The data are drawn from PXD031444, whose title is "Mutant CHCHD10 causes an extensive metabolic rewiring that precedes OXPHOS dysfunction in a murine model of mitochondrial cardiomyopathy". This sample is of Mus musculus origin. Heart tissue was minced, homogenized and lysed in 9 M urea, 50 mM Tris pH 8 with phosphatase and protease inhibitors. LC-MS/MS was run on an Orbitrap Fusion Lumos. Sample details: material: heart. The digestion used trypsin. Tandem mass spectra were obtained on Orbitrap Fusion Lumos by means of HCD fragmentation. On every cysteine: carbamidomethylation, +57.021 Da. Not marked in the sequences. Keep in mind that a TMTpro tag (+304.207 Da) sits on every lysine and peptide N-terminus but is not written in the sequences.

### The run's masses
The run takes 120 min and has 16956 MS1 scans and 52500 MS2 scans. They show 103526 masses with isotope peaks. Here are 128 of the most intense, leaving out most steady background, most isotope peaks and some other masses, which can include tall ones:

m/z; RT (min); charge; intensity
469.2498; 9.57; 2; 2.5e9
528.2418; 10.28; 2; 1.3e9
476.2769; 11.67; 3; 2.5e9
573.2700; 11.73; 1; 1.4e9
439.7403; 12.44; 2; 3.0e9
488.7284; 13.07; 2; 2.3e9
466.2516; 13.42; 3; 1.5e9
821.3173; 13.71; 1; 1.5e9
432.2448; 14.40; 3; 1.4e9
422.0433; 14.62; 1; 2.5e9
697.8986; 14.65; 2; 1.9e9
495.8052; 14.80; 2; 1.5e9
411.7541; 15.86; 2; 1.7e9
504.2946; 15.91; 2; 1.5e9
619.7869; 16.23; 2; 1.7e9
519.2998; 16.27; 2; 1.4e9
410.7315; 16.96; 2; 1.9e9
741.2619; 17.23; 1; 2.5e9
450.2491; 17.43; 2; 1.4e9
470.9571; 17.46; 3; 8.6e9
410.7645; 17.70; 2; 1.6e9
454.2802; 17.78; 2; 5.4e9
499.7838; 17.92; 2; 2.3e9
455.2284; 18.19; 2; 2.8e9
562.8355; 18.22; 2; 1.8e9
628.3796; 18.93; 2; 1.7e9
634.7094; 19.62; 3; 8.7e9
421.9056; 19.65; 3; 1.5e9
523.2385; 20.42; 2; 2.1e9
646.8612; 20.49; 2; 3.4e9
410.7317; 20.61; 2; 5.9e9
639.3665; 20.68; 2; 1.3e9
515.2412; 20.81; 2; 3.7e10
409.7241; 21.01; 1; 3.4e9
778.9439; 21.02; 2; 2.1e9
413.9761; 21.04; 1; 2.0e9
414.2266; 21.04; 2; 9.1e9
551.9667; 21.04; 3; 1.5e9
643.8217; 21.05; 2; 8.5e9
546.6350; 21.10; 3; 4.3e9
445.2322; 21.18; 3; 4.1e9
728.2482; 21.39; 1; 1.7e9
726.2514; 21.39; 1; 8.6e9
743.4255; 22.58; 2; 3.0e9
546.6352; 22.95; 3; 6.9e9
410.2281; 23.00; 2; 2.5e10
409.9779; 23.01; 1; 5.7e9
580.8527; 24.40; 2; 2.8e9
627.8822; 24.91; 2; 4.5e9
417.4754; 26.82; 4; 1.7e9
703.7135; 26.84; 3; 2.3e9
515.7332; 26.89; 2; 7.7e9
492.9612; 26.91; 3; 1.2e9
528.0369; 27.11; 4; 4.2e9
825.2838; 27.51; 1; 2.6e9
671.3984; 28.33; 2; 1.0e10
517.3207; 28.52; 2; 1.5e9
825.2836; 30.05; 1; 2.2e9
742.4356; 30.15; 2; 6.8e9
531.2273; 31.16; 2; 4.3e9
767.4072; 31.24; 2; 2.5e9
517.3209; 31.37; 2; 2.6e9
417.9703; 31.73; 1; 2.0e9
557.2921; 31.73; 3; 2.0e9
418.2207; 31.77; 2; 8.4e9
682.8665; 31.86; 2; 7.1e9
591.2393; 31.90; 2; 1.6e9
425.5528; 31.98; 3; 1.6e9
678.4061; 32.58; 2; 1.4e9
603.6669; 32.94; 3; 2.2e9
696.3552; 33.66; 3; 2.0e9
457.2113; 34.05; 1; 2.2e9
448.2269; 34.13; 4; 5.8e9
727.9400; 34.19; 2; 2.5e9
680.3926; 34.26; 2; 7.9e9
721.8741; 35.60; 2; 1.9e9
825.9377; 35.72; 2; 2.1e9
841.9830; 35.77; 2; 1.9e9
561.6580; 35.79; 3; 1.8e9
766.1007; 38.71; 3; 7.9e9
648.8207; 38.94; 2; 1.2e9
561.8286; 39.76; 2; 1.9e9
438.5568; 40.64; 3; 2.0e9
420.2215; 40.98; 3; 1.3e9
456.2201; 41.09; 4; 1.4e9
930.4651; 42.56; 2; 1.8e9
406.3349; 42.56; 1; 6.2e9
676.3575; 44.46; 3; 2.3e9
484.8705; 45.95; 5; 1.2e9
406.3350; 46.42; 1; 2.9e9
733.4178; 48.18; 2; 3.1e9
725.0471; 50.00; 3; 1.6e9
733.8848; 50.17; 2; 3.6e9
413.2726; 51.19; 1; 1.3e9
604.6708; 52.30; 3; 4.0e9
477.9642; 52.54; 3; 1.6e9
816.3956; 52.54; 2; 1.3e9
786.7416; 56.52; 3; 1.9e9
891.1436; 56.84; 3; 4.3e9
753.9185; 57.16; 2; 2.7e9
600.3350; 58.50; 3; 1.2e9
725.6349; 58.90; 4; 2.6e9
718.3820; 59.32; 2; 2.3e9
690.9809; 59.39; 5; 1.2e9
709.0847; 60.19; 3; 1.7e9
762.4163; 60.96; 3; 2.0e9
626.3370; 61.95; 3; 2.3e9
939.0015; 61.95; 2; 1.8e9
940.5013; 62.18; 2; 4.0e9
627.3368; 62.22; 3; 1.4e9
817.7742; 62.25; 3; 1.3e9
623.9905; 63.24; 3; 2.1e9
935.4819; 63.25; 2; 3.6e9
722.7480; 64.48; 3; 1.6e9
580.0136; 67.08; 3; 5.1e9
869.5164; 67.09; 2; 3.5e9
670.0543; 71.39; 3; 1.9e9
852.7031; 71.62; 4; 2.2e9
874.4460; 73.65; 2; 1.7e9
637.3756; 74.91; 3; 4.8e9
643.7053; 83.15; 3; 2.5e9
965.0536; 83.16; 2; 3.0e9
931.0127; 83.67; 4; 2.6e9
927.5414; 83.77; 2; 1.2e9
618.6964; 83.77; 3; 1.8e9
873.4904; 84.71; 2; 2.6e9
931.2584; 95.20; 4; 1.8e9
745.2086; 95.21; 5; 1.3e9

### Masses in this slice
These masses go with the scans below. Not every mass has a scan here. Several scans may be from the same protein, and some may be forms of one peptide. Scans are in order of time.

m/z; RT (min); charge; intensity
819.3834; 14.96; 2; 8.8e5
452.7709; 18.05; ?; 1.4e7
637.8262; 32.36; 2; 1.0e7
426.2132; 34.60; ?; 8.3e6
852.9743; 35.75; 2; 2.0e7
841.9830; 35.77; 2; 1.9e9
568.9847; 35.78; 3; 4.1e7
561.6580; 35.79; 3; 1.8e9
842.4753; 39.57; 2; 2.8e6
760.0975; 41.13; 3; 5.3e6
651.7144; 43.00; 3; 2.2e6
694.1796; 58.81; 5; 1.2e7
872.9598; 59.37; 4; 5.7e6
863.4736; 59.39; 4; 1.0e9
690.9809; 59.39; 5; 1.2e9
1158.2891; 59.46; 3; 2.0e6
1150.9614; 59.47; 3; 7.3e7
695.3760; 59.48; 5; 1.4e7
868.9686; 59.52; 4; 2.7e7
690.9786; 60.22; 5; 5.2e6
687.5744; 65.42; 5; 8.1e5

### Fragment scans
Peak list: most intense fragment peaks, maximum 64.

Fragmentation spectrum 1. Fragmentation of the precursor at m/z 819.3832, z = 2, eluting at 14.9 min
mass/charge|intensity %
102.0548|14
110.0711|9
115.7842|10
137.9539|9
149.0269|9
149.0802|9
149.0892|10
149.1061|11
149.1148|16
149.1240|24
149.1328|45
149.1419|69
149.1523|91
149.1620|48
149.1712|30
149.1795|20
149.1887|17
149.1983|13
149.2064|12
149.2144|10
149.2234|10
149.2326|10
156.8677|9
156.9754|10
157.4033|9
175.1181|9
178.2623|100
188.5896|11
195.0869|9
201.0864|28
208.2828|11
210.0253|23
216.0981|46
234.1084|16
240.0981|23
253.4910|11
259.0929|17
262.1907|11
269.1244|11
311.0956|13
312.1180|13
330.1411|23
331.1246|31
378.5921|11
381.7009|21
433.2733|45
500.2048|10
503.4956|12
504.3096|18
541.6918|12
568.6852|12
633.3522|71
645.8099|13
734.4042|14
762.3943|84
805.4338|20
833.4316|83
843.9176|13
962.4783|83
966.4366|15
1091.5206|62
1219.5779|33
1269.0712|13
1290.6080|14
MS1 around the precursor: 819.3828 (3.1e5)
Peaks accounted for: 234.1084 [y2], 433.2733 [b1], 504.3096 [b2], 633.3522 [b3], 762.3943 [b4], 833.4316 [b5], 962.4783 [b6], 1091.5206 [b7], 1219.5779 [b8], 1290.6080 [b9], 216.0981 [y2-H2O], 330.1411 [y3-H2O], 331.1246 [y3-NH3], 734.4042 [a4], 805.4338 [a5], 102.0548 [immonium E]
Top candidate: QAEEAEEQANTN
Chance of being right: 0.99
Also possible: none in contention
From: Myosin-6 (Myh6, Q02566) (or a close relative)

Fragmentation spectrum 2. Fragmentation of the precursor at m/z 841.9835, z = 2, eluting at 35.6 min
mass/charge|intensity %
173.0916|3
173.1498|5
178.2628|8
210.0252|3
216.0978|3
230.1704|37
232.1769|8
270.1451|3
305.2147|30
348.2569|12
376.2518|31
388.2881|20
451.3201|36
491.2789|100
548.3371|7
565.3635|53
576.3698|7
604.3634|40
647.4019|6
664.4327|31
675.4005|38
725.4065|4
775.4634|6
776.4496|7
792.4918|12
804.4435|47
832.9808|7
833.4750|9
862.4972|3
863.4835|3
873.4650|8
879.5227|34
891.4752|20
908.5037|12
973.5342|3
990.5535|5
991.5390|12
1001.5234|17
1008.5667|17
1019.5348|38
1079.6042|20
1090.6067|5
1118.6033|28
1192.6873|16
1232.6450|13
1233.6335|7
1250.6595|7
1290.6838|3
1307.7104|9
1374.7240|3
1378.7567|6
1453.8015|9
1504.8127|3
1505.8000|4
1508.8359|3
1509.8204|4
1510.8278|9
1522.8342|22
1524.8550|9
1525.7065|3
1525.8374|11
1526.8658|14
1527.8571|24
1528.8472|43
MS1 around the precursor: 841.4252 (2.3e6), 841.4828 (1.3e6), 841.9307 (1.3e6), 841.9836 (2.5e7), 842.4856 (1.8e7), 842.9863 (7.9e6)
Peaks accounted for: 451.3201 [y1], 565.3635 [y2], 664.4327 [y3], 792.4918 [y4], 879.5227 [y5], 1008.5667 [y6], 1079.6042 [y7], 1192.6873 [y8], 1307.7104 [y9], 376.2518 [b1], 491.2789 [b2], 604.3634 [b3], 675.4005 [b4], 804.4435 [b5], 891.4752 [b6], 1019.5348 [b7], 1118.6033 [b8], 1232.6450 [b9], 548.3371 [y2-NH3], 647.4019 [y3-NH3], 775.4634 [y4-NH3], 862.4972 [y5-NH3], 990.5535 [y6-H2O], 991.5390 [y6-NH3], 1290.6838 [y9-NH3], 873.4650 [b6-H2O], 1001.5234 [b7-H2O], 348.2569 [a1], 576.3698 [a3], 776.4496 [a5], 863.4835 [a6], 1090.6067 [a8], 832.9808 [precursor-H2O(2+)], 833.4750 [precursor-NH3(2+)], 216.0978 [internal SQ], 305.2147 [tag ion]
Top candidate: ADIAESQVNK
Chance of being right: 0.99
Also possible: none in contention
From: Myosin-6 (Myh6, Q02566) (or a close relative)

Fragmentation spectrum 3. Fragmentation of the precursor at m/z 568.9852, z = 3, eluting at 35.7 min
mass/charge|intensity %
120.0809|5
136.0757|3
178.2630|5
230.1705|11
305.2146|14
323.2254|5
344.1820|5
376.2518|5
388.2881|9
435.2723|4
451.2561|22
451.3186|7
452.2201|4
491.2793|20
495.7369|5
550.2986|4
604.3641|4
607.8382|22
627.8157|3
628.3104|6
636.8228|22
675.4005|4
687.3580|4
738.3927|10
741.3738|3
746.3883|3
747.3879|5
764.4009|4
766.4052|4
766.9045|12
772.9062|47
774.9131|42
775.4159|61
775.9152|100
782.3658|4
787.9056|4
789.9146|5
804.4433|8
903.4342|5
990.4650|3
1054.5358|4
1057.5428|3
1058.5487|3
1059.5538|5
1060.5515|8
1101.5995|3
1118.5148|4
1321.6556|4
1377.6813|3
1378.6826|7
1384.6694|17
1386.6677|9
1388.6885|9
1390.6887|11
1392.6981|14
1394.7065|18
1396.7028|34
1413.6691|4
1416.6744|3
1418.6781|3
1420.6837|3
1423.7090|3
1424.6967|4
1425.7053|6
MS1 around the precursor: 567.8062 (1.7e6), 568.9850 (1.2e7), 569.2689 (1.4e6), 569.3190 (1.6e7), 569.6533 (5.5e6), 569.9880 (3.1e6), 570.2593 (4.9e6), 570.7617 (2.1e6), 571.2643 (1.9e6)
Peaks accounted for: no ion series assigned
Top candidate: no reliable match

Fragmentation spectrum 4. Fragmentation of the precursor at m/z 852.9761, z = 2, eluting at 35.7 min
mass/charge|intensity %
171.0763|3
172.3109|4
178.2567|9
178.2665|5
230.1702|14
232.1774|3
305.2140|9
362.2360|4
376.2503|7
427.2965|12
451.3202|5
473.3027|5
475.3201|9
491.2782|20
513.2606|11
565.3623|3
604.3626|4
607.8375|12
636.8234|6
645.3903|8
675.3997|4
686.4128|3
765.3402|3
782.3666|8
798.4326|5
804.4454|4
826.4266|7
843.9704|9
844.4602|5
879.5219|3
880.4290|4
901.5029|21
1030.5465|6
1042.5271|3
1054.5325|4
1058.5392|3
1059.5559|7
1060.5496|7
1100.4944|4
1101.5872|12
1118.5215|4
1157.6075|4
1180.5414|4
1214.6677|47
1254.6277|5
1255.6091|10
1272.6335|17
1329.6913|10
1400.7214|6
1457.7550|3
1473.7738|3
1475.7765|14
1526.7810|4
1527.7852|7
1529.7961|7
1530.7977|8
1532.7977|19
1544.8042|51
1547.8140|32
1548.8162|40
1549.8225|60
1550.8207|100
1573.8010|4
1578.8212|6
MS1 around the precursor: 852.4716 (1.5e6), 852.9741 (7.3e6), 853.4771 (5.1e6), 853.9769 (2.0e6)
Relative to scan 2, the neutral mass is about 21.99 Da heavier. Shared peaks include scan 2's b1, b2, b3, b4, y1, y2 and y5. Moved by the same mass: that scan's b5 to 826.4266, b9 to 1254.6277, y6 to 1030.5465, y7 to 1101.5872, y8 to 1214.6677.
Peaks accounted for: 451.3202 [y1], 565.3623 [y2], 879.5219 [y5], 1030.5465 [y6], 1101.5872 [y7], 1214.6677 [y8], 607.8375 [y8(2+)], 1329.6913 [y9], 376.2503 [b1], 491.2782 [b2], 604.3626 [b3], 675.3997 [b4], 826.4266 [b5], 1254.6277 [b9], 798.4326 [a5], 843.9704 [precursor-H2O(2+)], 844.4602 [precursor-NH3(2+)], 305.2140 [tag ion]
Top candidate: ADIAESQVNK + a sodium ion in place of a proton (+21.982 Da) (site open)
Chance of being right: 0.90
Also possible: none in contention
From: Myosin-6 (Myh6, Q02566) (or a close relative)

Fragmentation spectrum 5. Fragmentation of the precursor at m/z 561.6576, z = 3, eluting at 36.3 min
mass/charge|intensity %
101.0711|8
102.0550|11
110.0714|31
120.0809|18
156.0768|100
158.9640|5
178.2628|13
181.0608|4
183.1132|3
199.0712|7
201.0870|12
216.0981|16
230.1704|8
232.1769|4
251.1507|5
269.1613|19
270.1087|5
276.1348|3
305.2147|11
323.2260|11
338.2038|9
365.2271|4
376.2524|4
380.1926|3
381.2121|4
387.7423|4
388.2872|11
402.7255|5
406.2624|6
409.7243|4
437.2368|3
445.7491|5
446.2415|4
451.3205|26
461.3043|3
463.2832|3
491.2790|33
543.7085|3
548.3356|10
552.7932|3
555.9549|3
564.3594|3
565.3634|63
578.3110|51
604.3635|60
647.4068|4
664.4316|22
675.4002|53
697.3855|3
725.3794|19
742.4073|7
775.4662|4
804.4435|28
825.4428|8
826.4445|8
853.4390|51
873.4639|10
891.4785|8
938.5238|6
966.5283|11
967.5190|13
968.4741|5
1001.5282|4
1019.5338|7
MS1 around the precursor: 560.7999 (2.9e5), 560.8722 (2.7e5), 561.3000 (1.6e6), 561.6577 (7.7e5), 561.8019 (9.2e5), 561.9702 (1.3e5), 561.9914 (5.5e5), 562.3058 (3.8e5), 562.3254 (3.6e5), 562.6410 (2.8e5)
Same neutral mass as scan 2, in a different charge state. Recurring here: scan 2's b3, b4, b5, b6, b7, y1, y2 and y3.
Peaks accounted for: 451.3205 [y1], 565.3634 [y2], 664.4316 [y3], 376.2524 [b1], 491.2790 [b2], 604.3635 [b3], 675.4002 [b4], 804.4435 [b5], 891.4785 [b6], 1019.5338 [b7], 548.3356 [y2-NH3], 647.4068 [y3-NH3], 775.4662 [y4-NH3], 873.4639 [b6-H2O], 1001.5282 [b7-H2O], 463.2832 [a2], 101.0711 [immonium Q], 102.0550 [immonium E], 305.2147 [tag ion]
Top candidate: ADIAESQVNK
Chance of being right: 0.99
Also possible: none in contention
From: Myosin-6 (Myh6, Q02566) (or a close relative)

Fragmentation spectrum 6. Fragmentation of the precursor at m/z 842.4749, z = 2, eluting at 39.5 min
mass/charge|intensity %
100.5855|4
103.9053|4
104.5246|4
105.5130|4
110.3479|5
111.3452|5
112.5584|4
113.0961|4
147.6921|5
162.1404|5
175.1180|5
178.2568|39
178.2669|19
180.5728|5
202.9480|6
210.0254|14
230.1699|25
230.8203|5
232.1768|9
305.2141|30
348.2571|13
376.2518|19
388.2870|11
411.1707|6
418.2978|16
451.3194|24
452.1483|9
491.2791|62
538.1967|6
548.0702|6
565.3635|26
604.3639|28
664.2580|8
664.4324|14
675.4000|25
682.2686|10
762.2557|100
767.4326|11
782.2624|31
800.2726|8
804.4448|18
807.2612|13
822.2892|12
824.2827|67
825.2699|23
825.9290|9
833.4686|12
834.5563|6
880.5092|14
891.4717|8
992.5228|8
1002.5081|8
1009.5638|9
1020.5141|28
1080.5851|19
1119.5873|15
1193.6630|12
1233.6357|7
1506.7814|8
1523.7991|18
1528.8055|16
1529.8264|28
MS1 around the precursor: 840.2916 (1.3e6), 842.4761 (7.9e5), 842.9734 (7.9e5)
Compared with scan 2, this peptide measures about 0.98 Da heavier. Shared peaks include scan 2's b2, b3, b4, b5, b6, y1, y2 and y3. Moved by the same mass: that scan's b7 to 1020.5141, b8 to 1119.5873, b9 to 1233.6357, y5 to 880.5092, y7 to 1080.5851.
Peaks accounted for: 451.3194 [y1], 565.3635 [y2], 664.4324 [y3], 880.5092 [y5], 1080.5851 [y7], 1193.6630 [y8], 376.2518 [b1], 491.2791 [b2], 604.3639 [b3], 675.4000 [b4], 804.4448 [b5], 891.4717 [b6], 1020.5141 [b7], 1119.5873 [b8], 1233.6357 [b9], 992.5228 [y6-NH3], 1002.5081 [b7-H2O], 348.2571 [a1], 833.4686 [precursor-H2O(2+)], 305.2141 [tag ion]
Top candidate: ADIAESQ[Deamidated]VNK
Chance of being right: 0.99
Also possible: none in contention
From: Myosin-6 (Myh6, Q02566) (or a close relative)

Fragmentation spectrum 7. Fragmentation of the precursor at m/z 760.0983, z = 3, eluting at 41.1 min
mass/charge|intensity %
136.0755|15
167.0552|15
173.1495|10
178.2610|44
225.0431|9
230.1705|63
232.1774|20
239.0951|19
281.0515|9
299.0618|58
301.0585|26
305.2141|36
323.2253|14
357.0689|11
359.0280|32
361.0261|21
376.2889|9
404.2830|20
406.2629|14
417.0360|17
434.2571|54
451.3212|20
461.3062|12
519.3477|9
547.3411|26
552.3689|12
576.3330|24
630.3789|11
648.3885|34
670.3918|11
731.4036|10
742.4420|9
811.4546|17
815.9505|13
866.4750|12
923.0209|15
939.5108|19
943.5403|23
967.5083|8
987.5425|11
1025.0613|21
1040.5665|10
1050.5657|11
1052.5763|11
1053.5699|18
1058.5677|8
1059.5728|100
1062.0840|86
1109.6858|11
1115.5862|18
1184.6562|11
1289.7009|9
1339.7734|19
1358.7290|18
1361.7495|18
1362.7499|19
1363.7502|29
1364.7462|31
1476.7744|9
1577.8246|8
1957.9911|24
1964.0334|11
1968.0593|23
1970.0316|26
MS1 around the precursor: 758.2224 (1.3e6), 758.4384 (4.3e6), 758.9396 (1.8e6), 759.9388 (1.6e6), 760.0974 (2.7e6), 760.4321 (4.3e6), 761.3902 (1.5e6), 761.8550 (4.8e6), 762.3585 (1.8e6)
Peaks accounted for: 451.3212 [y1], 1109.6858 [y4], 1339.7734 [y6], 670.3918 [y6(2+)], 815.9505 [y8(2+)], 866.4750 [y9(2+)], 923.0209 [y10(2+)], 434.2571 [b1], 547.3411 [b2], 648.3885 [b3], 811.4546 [b4], 939.5108 [b5], 1040.5665 [b6], 630.3789 [b3-H2O], 406.2629 [a1], 519.3477 [a2], 136.0755 [immonium Y], 305.2141 [tag ion]
Top candidate: ELTYQTEED[Dehydrated]KK
Chance of being right: 0.50
Also possible: ELTYQTEE[Dehydrated]DKK [0.25]; ELTYQTE[Dehydrated]EDKK [0.10]
From: Myosin-6 (Myh6, Q02566)

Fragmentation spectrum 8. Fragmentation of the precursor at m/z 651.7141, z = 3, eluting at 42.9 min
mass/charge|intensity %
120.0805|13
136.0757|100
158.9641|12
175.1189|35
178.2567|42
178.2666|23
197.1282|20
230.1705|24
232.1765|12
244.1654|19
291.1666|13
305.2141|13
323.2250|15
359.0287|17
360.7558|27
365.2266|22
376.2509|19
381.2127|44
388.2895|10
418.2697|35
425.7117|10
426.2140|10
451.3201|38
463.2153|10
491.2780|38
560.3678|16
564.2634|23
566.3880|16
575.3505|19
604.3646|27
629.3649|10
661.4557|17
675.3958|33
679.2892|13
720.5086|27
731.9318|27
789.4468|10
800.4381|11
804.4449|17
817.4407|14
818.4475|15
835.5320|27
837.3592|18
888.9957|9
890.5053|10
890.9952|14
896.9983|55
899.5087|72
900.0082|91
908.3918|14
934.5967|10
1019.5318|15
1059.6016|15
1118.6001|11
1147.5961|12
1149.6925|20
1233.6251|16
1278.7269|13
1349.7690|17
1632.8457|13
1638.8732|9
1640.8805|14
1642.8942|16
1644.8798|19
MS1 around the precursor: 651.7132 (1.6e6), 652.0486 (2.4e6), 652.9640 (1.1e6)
Compared with scan 6, the neutral mass is about 269.19 Da heavier. Recurring here: scan 6's b1, b2, b3, b4, b5 and b9. Moved by the same mass: that scan's y1 to 720.5086 (y3 here), y5 to 1149.6925 (y7 here), y7 to 1349.7690 (y9 here).
Peaks accounted for: 175.1189 [y1], 720.5086 [y3], 360.7558 [y3(2+)], 835.5320 [y4], 418.2697 [y4(2+)], 934.5967 [y5], 1149.6925 [y7], 575.3505 [y7(2+)], 1278.7269 [y8], 1349.7690 [y9], 731.9318 [y10(2+)], 789.4468 [y11(2+)], 376.2509 [b1], 491.2780 [b2], 604.3646 [b3], 675.3958 [b4], 804.4449 [b5], 1019.5318 [b7], 1118.6001 [b8], 1233.6251 [b9], 305.2141 [tag ion]
Top candidate: ADIAESQVN[Deamidated]KLR
Chance of being right: 0.99
Also possible: none in contention
From: Myosin-6 (Myh6, Q02566) (or a close relative)

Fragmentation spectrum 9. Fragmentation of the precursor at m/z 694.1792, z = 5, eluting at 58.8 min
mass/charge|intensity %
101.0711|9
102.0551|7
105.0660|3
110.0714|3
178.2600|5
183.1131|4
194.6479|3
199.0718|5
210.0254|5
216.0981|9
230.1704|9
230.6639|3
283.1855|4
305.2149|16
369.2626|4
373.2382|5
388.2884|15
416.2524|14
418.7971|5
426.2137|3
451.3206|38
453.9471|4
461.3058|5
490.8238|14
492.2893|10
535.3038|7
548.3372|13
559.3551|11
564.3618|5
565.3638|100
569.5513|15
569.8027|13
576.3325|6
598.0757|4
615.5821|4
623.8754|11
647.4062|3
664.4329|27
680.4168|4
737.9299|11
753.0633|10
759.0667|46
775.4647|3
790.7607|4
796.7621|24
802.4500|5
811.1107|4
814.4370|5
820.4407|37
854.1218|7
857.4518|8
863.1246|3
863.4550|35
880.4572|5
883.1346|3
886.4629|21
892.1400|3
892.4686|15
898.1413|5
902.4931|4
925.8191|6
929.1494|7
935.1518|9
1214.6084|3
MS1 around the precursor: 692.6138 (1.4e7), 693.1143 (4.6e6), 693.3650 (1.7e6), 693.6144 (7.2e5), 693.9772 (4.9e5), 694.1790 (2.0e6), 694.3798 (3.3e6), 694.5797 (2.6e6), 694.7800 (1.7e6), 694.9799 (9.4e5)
Relative to scan 2, this peptide measures about 1783.91 Da heavier. Recurring here: that scan's y1, y2 and y3.
Peaks accounted for: 451.3206 [y1], 565.3638 [y2], 283.1855 [y2(2+)], 664.4329 [y3], 369.2626 [b1(2+)], 418.7971 [b2(2+)], 559.3551 [b4(2+)], 373.2382 [b4(3+)], 623.8754 [b5(2+)], 416.2524 [b5(3+)], 680.4168 [b6(2+)], 453.9471 [b6(3+)], 737.9299 [b7(2+)], 492.2893 [b7(3+)], 802.4500 [b8(2+)], 535.3038 [b8(3+)], 902.4931 [b10(2+)], 759.0667 [b14(3+)], 796.7621 [b15(3+)], 820.4407 [b16(3+)], 863.4550 [b17(3+)], 892.4686 [b18(3+)], 935.1518 [b19(3+)], 548.3372 [y2-NH3], 647.4062 [y3-NH3], 775.4647 [y4-NH3], 216.0981 [internal SQ], 101.0711 [immonium Q], 102.0551 [immonium E], 110.0714 [immonium H], 305.2149 [tag ion]
Top candidate: KVQH[Oxidation]ELDEAEERADIAESQVNK
Chance of being right: 0.50
Also possible: none in contention
From: Myosin-6 (Myh6, Q02566) (or a close relative), if the peptide is right

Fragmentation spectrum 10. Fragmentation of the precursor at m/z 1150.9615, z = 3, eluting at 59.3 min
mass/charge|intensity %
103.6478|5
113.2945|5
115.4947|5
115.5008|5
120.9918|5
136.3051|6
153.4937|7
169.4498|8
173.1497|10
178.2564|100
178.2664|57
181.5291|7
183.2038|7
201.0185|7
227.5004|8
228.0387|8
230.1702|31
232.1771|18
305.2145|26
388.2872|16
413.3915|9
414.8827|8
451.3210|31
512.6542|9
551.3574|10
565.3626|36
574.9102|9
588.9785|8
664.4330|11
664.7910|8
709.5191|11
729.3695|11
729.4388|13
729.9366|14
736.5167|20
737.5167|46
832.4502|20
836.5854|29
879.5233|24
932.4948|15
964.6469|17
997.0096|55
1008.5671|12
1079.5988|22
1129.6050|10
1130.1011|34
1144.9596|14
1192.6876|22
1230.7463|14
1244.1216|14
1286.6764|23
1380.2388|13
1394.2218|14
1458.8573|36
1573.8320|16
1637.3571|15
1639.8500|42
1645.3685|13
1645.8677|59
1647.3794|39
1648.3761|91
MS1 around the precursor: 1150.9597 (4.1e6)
Against scan 2, the neutral mass is about 1767.91 Da heavier. The peaks in common include scan 2's y1, y2, y3, y5, y6, y7 and y8.
Peaks accounted for: 451.3210 [y1], 565.3626 [y2], 664.4330 [y3], 879.5233 [y5], 1008.5671 [y6], 1079.5988 [y7], 1192.6876 [y8], 832.4502 [y12(2+)], 932.4948 [y14(2+)], 997.0096 [y15(2+)], 1244.1216 [y19(2+)], 737.5167 [b1], 836.5854 [b2], 964.6469 [b3], 551.3574 [b4(2+)], 1230.7463 [b5], 1458.8573 [b7], 729.9366 [b7(2+)], 1130.1011 [b14(2+)], 1286.6764 [b17(2+)], 1394.2218 [b19(2+)], 1645.8677 [y12-H2O], 709.5191 [a1], 1144.9596 [precursor-H2O(3+)], 305.2145 [tag ion]
Top candidate: KVQHELDEAEERADIAESQVNK
Chance of being right: 0.99
Also possible: none in contention
From: Myosin-6 (Myh6, Q02566) (or a close relative)

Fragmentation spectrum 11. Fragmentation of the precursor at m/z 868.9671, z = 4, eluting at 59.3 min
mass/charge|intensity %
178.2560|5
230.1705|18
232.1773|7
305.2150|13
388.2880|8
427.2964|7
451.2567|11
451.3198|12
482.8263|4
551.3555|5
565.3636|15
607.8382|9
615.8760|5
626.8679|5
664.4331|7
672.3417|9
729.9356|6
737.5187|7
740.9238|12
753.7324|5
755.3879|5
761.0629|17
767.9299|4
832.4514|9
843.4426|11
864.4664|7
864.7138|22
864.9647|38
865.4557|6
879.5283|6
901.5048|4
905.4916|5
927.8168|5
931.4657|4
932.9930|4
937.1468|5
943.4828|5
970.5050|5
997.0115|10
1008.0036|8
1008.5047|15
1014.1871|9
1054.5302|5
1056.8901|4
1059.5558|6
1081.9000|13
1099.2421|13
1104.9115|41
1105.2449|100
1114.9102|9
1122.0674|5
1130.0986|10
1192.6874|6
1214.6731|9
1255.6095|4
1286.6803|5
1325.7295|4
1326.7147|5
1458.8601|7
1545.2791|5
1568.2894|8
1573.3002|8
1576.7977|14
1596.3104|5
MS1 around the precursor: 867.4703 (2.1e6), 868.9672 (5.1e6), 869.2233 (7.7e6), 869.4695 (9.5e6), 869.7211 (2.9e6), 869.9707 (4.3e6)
Against scan 10, the neutral mass is about 21.98 Da heavier. Shared peaks include that scan's b4(2+), b7, b7(2+), b14(2+), y1, y2, y3 and y5. Moved by the same mass, divided by the ion's charge: scan 10's y8 to 1214.6731, y12(2+) to 843.4426, y14(2+) to 943.4828, y15(2+) to 1008.0036.
Peaks accounted for: 451.3198 [y1], 565.3636 [y2], 664.4331 [y3], 879.5283 [y5], 1214.6731 [y8], 607.8382 [y8(2+)], 843.4426 [y12(2+)], 943.4828 [y14(2+)], 1008.0036 [y15(2+)], 672.3417 [y15(3+)], 1122.0674 [y17(2+)], 737.5187 [b1], 482.8263 [b3(2+)], 551.3555 [b4(2+)], 615.8760 [b5(2+)], 1458.8601 [b7], 729.9356 [b7(2+)], 1130.0986 [b14(2+)], 753.7324 [b14(3+)], 865.4557 [b17(3+)], 937.1468 [b19(3+)], 864.4664 [precursor-H2O(4+)], 864.7138 [precursor-NH3(4+)], 305.2150 [tag ion], 864.9647 [precursor-NH3(4+) 13C], 1008.5047 [y15(2+) 13C]
Top candidate: KVQHELDEAEERADIAESQVNK, carrying a sodium ion in place of a proton (+21.982 Da) at an undetermined site
Chance of being right: 0.90
Also possible: none in contention
From: Myosin-6 (Myh6, Q02566) (or a close relative)

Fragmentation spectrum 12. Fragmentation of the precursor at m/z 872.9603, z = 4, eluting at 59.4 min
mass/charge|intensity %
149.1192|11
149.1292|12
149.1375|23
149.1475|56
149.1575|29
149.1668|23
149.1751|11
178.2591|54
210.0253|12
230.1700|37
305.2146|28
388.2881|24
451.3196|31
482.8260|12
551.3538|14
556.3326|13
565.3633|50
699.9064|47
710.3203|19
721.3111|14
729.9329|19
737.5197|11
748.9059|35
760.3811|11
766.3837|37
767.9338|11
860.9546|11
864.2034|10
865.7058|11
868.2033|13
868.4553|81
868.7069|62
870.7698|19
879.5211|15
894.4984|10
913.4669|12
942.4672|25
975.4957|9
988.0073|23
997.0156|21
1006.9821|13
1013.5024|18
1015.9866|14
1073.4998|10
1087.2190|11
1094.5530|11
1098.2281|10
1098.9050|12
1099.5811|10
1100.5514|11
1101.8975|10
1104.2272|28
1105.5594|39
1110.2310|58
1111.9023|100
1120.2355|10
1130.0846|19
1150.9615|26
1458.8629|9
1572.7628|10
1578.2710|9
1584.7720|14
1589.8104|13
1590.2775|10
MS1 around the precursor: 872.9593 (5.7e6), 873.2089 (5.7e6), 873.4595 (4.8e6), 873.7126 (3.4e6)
Compared with scan 10, this peptide measures about 37.95 Da heavier. Recurring here: that scan's b1, b4(2+), b7, b7(2+), b14(2+), y1, y2 and y5. Moved by the same mass, divided by the ion's charge: scan 10's y15(2+) to 1015.9866.
Peaks accounted for: 451.3196 [y1], 565.3633 [y2], 879.5211 [y5], 1015.9866 [y15(2+)], 1073.4998 [y16(2+)], 737.5197 [b1], 482.8260 [b3(2+)], 551.3538 [b4(2+)], 1458.8629 [b7], 729.9329 [b7(2+)], 894.4984 [b10(2+)], 1130.0846 [b14(2+)], 870.7698 [b17(3+)], 942.4672 [b19(3+)], 975.4957 [b20(3+)], 1013.5024 [b21(3+)], 1006.9821 [y15-H2O(2+)], 868.4553 [precursor-H2O(4+)], 868.7069 [precursor-NH3(4+)], 305.2146 [tag ion]
Top candidate: KVQHELDEAEERADIAESQVNK, carrying a calcium ion in place of two protons (+37.947 Da) at an undetermined site
Chance of being right: 0.90
Also possible: none in contention
From: Myosin-6 (Myh6, Q02566) (or a close relative)

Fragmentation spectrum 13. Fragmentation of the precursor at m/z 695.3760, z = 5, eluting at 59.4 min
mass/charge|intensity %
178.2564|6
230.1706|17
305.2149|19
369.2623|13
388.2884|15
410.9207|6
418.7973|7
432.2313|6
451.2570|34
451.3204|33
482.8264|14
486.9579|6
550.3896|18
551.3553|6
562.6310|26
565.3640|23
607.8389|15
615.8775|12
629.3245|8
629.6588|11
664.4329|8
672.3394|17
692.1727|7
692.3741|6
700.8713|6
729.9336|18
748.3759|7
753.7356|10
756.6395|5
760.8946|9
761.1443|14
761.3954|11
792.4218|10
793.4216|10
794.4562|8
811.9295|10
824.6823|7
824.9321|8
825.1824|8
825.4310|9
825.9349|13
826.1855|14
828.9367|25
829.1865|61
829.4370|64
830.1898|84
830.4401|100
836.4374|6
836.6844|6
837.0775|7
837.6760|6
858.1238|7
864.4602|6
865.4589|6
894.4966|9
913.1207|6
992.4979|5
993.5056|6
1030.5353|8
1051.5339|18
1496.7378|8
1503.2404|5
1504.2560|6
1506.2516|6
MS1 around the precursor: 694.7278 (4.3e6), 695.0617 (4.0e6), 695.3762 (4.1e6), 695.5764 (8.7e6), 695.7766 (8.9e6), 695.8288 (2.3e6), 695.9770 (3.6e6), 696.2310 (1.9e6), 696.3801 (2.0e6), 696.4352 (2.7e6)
Same neutral mass as scan 11, in a different charge state and at about the same time. The peaks in common include scan 11's b7(2+), b14(3+), b17(3+), y1, y2, y3, y8(2+) and y15(3+).
Peaks accounted for: 451.3204 [y1], 565.3640 [y2], 664.4329 [y3], 607.8389 [y8(2+)], 700.8713 [y10(2+)], 562.6310 [y12(3+)], 629.3245 [y14(3+)], 672.3394 [y15(3+)], 748.3759 [y17(3+)], 837.0775 [y19(3+)], 369.2623 [b1(2+)], 418.7973 [b2(2+)], 482.8264 [b3(2+)], 551.3553 [b4(2+)], 615.8775 [b5(2+)], 410.9207 [b5(3+)], 729.9336 [b7(2+)], 486.9579 [b7(3+)], 794.4562 [b8(2+)], 894.4966 [b10(2+)], 753.7356 [b14(3+)], 865.4589 [b17(3+)], 305.2149 [tag ion], 629.6588 [y14(3+) 13C]
Top candidate: KVQHELDEAEERADIAESQVNK and a sodium ion in place of a proton (+21.982 Da), position not fixed by the fragments
Chance of being right: 0.90
Also possible: none in contention
From: Myosin-6 (Myh6, Q02566) (or a close relative)

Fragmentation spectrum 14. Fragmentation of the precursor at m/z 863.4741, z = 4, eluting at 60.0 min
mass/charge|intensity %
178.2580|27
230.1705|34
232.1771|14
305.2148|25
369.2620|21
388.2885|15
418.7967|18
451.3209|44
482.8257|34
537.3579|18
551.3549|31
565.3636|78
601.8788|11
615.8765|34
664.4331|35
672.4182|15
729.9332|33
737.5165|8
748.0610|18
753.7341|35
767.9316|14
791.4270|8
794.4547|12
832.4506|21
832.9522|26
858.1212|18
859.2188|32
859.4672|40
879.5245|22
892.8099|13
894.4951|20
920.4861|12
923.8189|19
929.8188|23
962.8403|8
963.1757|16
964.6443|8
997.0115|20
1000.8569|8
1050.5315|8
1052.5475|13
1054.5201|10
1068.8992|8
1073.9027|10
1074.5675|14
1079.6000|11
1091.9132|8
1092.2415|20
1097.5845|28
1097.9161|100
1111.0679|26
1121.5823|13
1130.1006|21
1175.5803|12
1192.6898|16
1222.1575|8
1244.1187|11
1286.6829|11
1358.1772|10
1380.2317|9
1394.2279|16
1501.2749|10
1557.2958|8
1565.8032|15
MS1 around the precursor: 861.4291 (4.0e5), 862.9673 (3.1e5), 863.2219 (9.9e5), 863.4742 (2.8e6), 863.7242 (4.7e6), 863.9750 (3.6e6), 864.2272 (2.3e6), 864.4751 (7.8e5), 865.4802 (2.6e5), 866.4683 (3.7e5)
The same neutral mass as scan 10, at another charge. Recurring here: that scan's y2, y3, y5, y7, y8, y12(2+), y15(2+) and y19(2+).
Peaks accounted for: 451.3209 [y1], 565.3636 [y2], 664.4331 [y3], 879.5245 [y5], 1079.6000 [y7], 1192.6898 [y8], 767.9316 [y11(2+)], 832.4506 [y12(2+)], 997.0115 [y15(2+)], 1054.5201 [y16(2+)], 1111.0679 [y17(2+)], 1175.5803 [y18(2+)], 1244.1187 [y19(2+)], 737.5165 [b1], 369.2620 [b1(2+)], 418.7967 [b2(2+)], 964.6443 [b3], 482.8257 [b3(2+)], 551.3549 [b4(2+)], 615.8765 [b5(2+)], 672.4182 [b6(2+)], 729.9332 [b7(2+)], 794.4547 [b8(2+)], 894.4951 [b10(2+)], 1130.1006 [b14(2+)], 753.7341 [b14(3+)], 791.4270 [b15(3+)], 1222.1575 [b16(2+)], 1286.6829 [b17(2+)], 858.1212 [b17(3+)], 1394.2279 [b19(2+)], 929.8188 [b19(3+)], 962.8403 [b20(3+)], 1000.8569 [b21(3+)], 1121.5823 [b14-NH3(2+)], 859.2188 [precursor-NH3(4+)], 305.2148 [tag ion], 832.9522 [y12(2+) 13C], 859.4672 [precursor-NH3(4+) 13C], 963.1757 [b20(3+) 13C]
Top candidate: KVQHELDEAEERADIAESQVNK
Chance of being right: 0.99
Also possible: none in contention
From: Myosin-6 (Myh6, Q02566) (or a close relative)

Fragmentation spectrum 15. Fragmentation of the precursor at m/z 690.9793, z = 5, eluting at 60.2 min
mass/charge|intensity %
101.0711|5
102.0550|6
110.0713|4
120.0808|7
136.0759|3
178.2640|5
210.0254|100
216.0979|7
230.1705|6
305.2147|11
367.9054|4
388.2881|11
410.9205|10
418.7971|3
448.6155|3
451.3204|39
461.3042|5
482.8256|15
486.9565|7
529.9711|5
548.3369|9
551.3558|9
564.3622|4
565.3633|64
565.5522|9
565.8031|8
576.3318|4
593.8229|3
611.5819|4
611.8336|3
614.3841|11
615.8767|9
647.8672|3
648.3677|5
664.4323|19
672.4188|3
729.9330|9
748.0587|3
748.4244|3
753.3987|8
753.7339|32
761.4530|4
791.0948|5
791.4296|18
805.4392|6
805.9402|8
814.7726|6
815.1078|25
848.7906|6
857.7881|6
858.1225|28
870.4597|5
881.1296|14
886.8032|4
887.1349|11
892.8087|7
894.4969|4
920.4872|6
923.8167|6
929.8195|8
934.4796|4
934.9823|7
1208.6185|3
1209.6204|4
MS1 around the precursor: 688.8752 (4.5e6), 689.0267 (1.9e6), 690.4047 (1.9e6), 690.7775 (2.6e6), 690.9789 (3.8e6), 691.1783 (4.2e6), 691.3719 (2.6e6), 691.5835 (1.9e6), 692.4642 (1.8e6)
Same neutral mass as scan 10, at another charge. The peaks in common include scan 10's b4(2+), b7(2+), y1, y2 and y3.
Peaks accounted for: 451.3204 [y1], 565.3633 [y2], 664.4323 [y3], 418.7971 [b2(2+)], 482.8256 [b3(2+)], 551.3558 [b4(2+)], 367.9054 [b4(3+)], 615.8767 [b5(2+)], 410.9205 [b5(3+)], 672.4188 [b6(2+)], 448.6155 [b6(3+)], 729.9330 [b7(2+)], 486.9565 [b7(3+)], 529.9711 [b8(3+)], 894.4969 [b10(2+)], 753.7339 [b14(3+)], 791.4296 [b15(3+)], 815.1078 [b16(3+)], 858.1225 [b17(3+)], 887.1349 [b18(3+)], 929.8195 [b19(3+)], 548.3369 [y2-NH3], 216.0979 [internal SQ], 101.0711 [immonium Q], 102.0550 [immonium E], 110.0713 [immonium H], 305.2147 [tag ion]
Top candidate: KVQHELDEAEERADIAESQVNK
Chance of being right: 0.99
Also possible: none in contention
From: Myosin-6 (Myh6, Q02566) (or a close relative)

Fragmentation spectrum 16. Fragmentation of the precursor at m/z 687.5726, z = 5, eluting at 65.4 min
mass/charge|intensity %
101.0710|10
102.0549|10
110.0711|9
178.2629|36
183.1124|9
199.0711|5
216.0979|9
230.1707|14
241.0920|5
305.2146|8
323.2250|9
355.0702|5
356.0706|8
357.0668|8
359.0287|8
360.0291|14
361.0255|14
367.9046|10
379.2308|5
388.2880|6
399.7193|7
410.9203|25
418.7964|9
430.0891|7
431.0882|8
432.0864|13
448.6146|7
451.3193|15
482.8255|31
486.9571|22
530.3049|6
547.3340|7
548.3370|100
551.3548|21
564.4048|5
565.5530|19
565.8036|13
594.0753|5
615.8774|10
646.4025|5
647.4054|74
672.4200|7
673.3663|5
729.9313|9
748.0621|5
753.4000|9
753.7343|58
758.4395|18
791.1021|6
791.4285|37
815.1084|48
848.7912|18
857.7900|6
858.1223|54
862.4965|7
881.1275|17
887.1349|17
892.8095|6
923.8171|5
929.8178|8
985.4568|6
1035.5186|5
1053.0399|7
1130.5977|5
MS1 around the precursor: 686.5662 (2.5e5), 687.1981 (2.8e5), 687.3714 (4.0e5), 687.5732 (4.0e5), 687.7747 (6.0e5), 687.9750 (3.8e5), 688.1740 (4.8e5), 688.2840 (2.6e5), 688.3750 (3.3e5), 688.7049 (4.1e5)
Relative to scan 15, this peptide measures about 17.03 Da lighter. Recurring here: that scan's b7(3+), b14(3+), b15(3+), b16(3+), b17(3+), b18(3+), b19(3+) and y1. Moved by the same mass: scan 15's y2 to 548.3370, y3 to 647.4054.
Peaks accounted for: 451.3193 [y1], 548.3370 [y2], 647.4054 [y3], 862.4965 [y5], 418.7964 [b2(2+)], 482.8255 [b3(2+)], 551.3548 [b4(2+)], 367.9046 [b4(3+)], 615.8774 [b5(2+)], 410.9203 [b5(3+)], 672.4200 [b6(2+)], 448.6146 [b6(3+)], 729.9313 [b7(2+)], 486.9571 [b7(3+)], 753.7343 [b14(3+)], 791.4285 [b15(3+)], 815.1084 [b16(3+)], 858.1223 [b17(3+)], 887.1349 [b18(3+)], 929.8178 [b19(3+)], 758.4395 [y4-NH3], 216.0979 [internal SQ], 101.0710 [immonium Q], 102.0549 [immonium E], 110.0711 [immonium H], 305.2146 [tag ion]
Top candidate: KVQHELDEAEERADIAESQVN[Ammonia-loss]K
Chance of being right: 0.75
Also possible: none in contention
From: Myosin-6 (Myh6, Q02566) (or a close relative), if the peptide is right

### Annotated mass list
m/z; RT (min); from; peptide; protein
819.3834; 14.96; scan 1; QAEEAEEQANTN; Myh6 (or a close relative)
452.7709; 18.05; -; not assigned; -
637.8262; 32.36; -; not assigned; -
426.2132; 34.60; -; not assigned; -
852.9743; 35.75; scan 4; ADIAESQVNK, carrying a sodium ion in place of a proton (+21.982 Da) at an undetermined site; Myh6 (or a close relative)
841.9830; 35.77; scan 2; ADIAESQVNK; Myh6 (or a close relative)
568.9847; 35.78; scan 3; not assigned; -
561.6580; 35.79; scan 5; ADIAESQVNK; Myh6 (or a close relative)
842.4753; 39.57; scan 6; ADIAESQ[Deamidated]VNK; Myh6 (or a close relative)
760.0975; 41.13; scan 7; ELTYQTEED[Dehydrated]KK (site uncertain); Myh6
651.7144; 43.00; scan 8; ADIAESQVN[Deamidated]KLR; Myh6 (or a close relative)
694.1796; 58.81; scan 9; KVQH[Oxidation]ELDEAEERADIAESQVNK (uncertain); Myh6 (or a close relative), if the peptide is right
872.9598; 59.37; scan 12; KVQHELDEAEERADIAESQVNK + a calcium ion in place of two protons (+37.947 Da) (site open); Myh6 (or a close relative)
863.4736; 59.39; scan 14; KVQHELDEAEERADIAESQVNK; Myh6 (or a close relative)
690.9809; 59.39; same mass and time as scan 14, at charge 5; KVQHELDEAEERADIAESQVNK; Myh6 (or a close relative)
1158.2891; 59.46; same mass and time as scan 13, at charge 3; KVQHELDEAEERADIAESQVNK plus a sodium ion in place of a proton (+21.982 Da), site not determined; Myh6 (or a close relative)
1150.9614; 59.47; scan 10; KVQHELDEAEERADIAESQVNK; Myh6 (or a close relative)
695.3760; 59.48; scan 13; KVQHELDEAEERADIAESQVNK plus a sodium ion in place of a proton (+21.982 Da), site not determined; Myh6 (or a close relative)
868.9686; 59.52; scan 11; KVQHELDEAEERADIAESQVNK + a sodium ion in place of a proton (+21.982 Da) (site open); Myh6 (or a close relative)
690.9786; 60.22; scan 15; KVQHELDEAEERADIAESQVNK; Myh6 (or a close relative)
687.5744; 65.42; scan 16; KVQHELDEAEERADIAESQVN[Ammonia-loss]K (uncertain); Myh6 (or a close relative), if the peptide is right

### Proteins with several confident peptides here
- Scans 1, 2, 4, 5, 6, 7, 8, 10, 11, 12, 13, 14 and 15: 5 peptides of Myosin-6 (Myh6, Q02566). These scans cover residues 1851-1861, 1883-1894 and 1900-1923 of its 1938 residues. 4 of the peptides could also come from a close relative. Scans 9 and 16 may belong here too.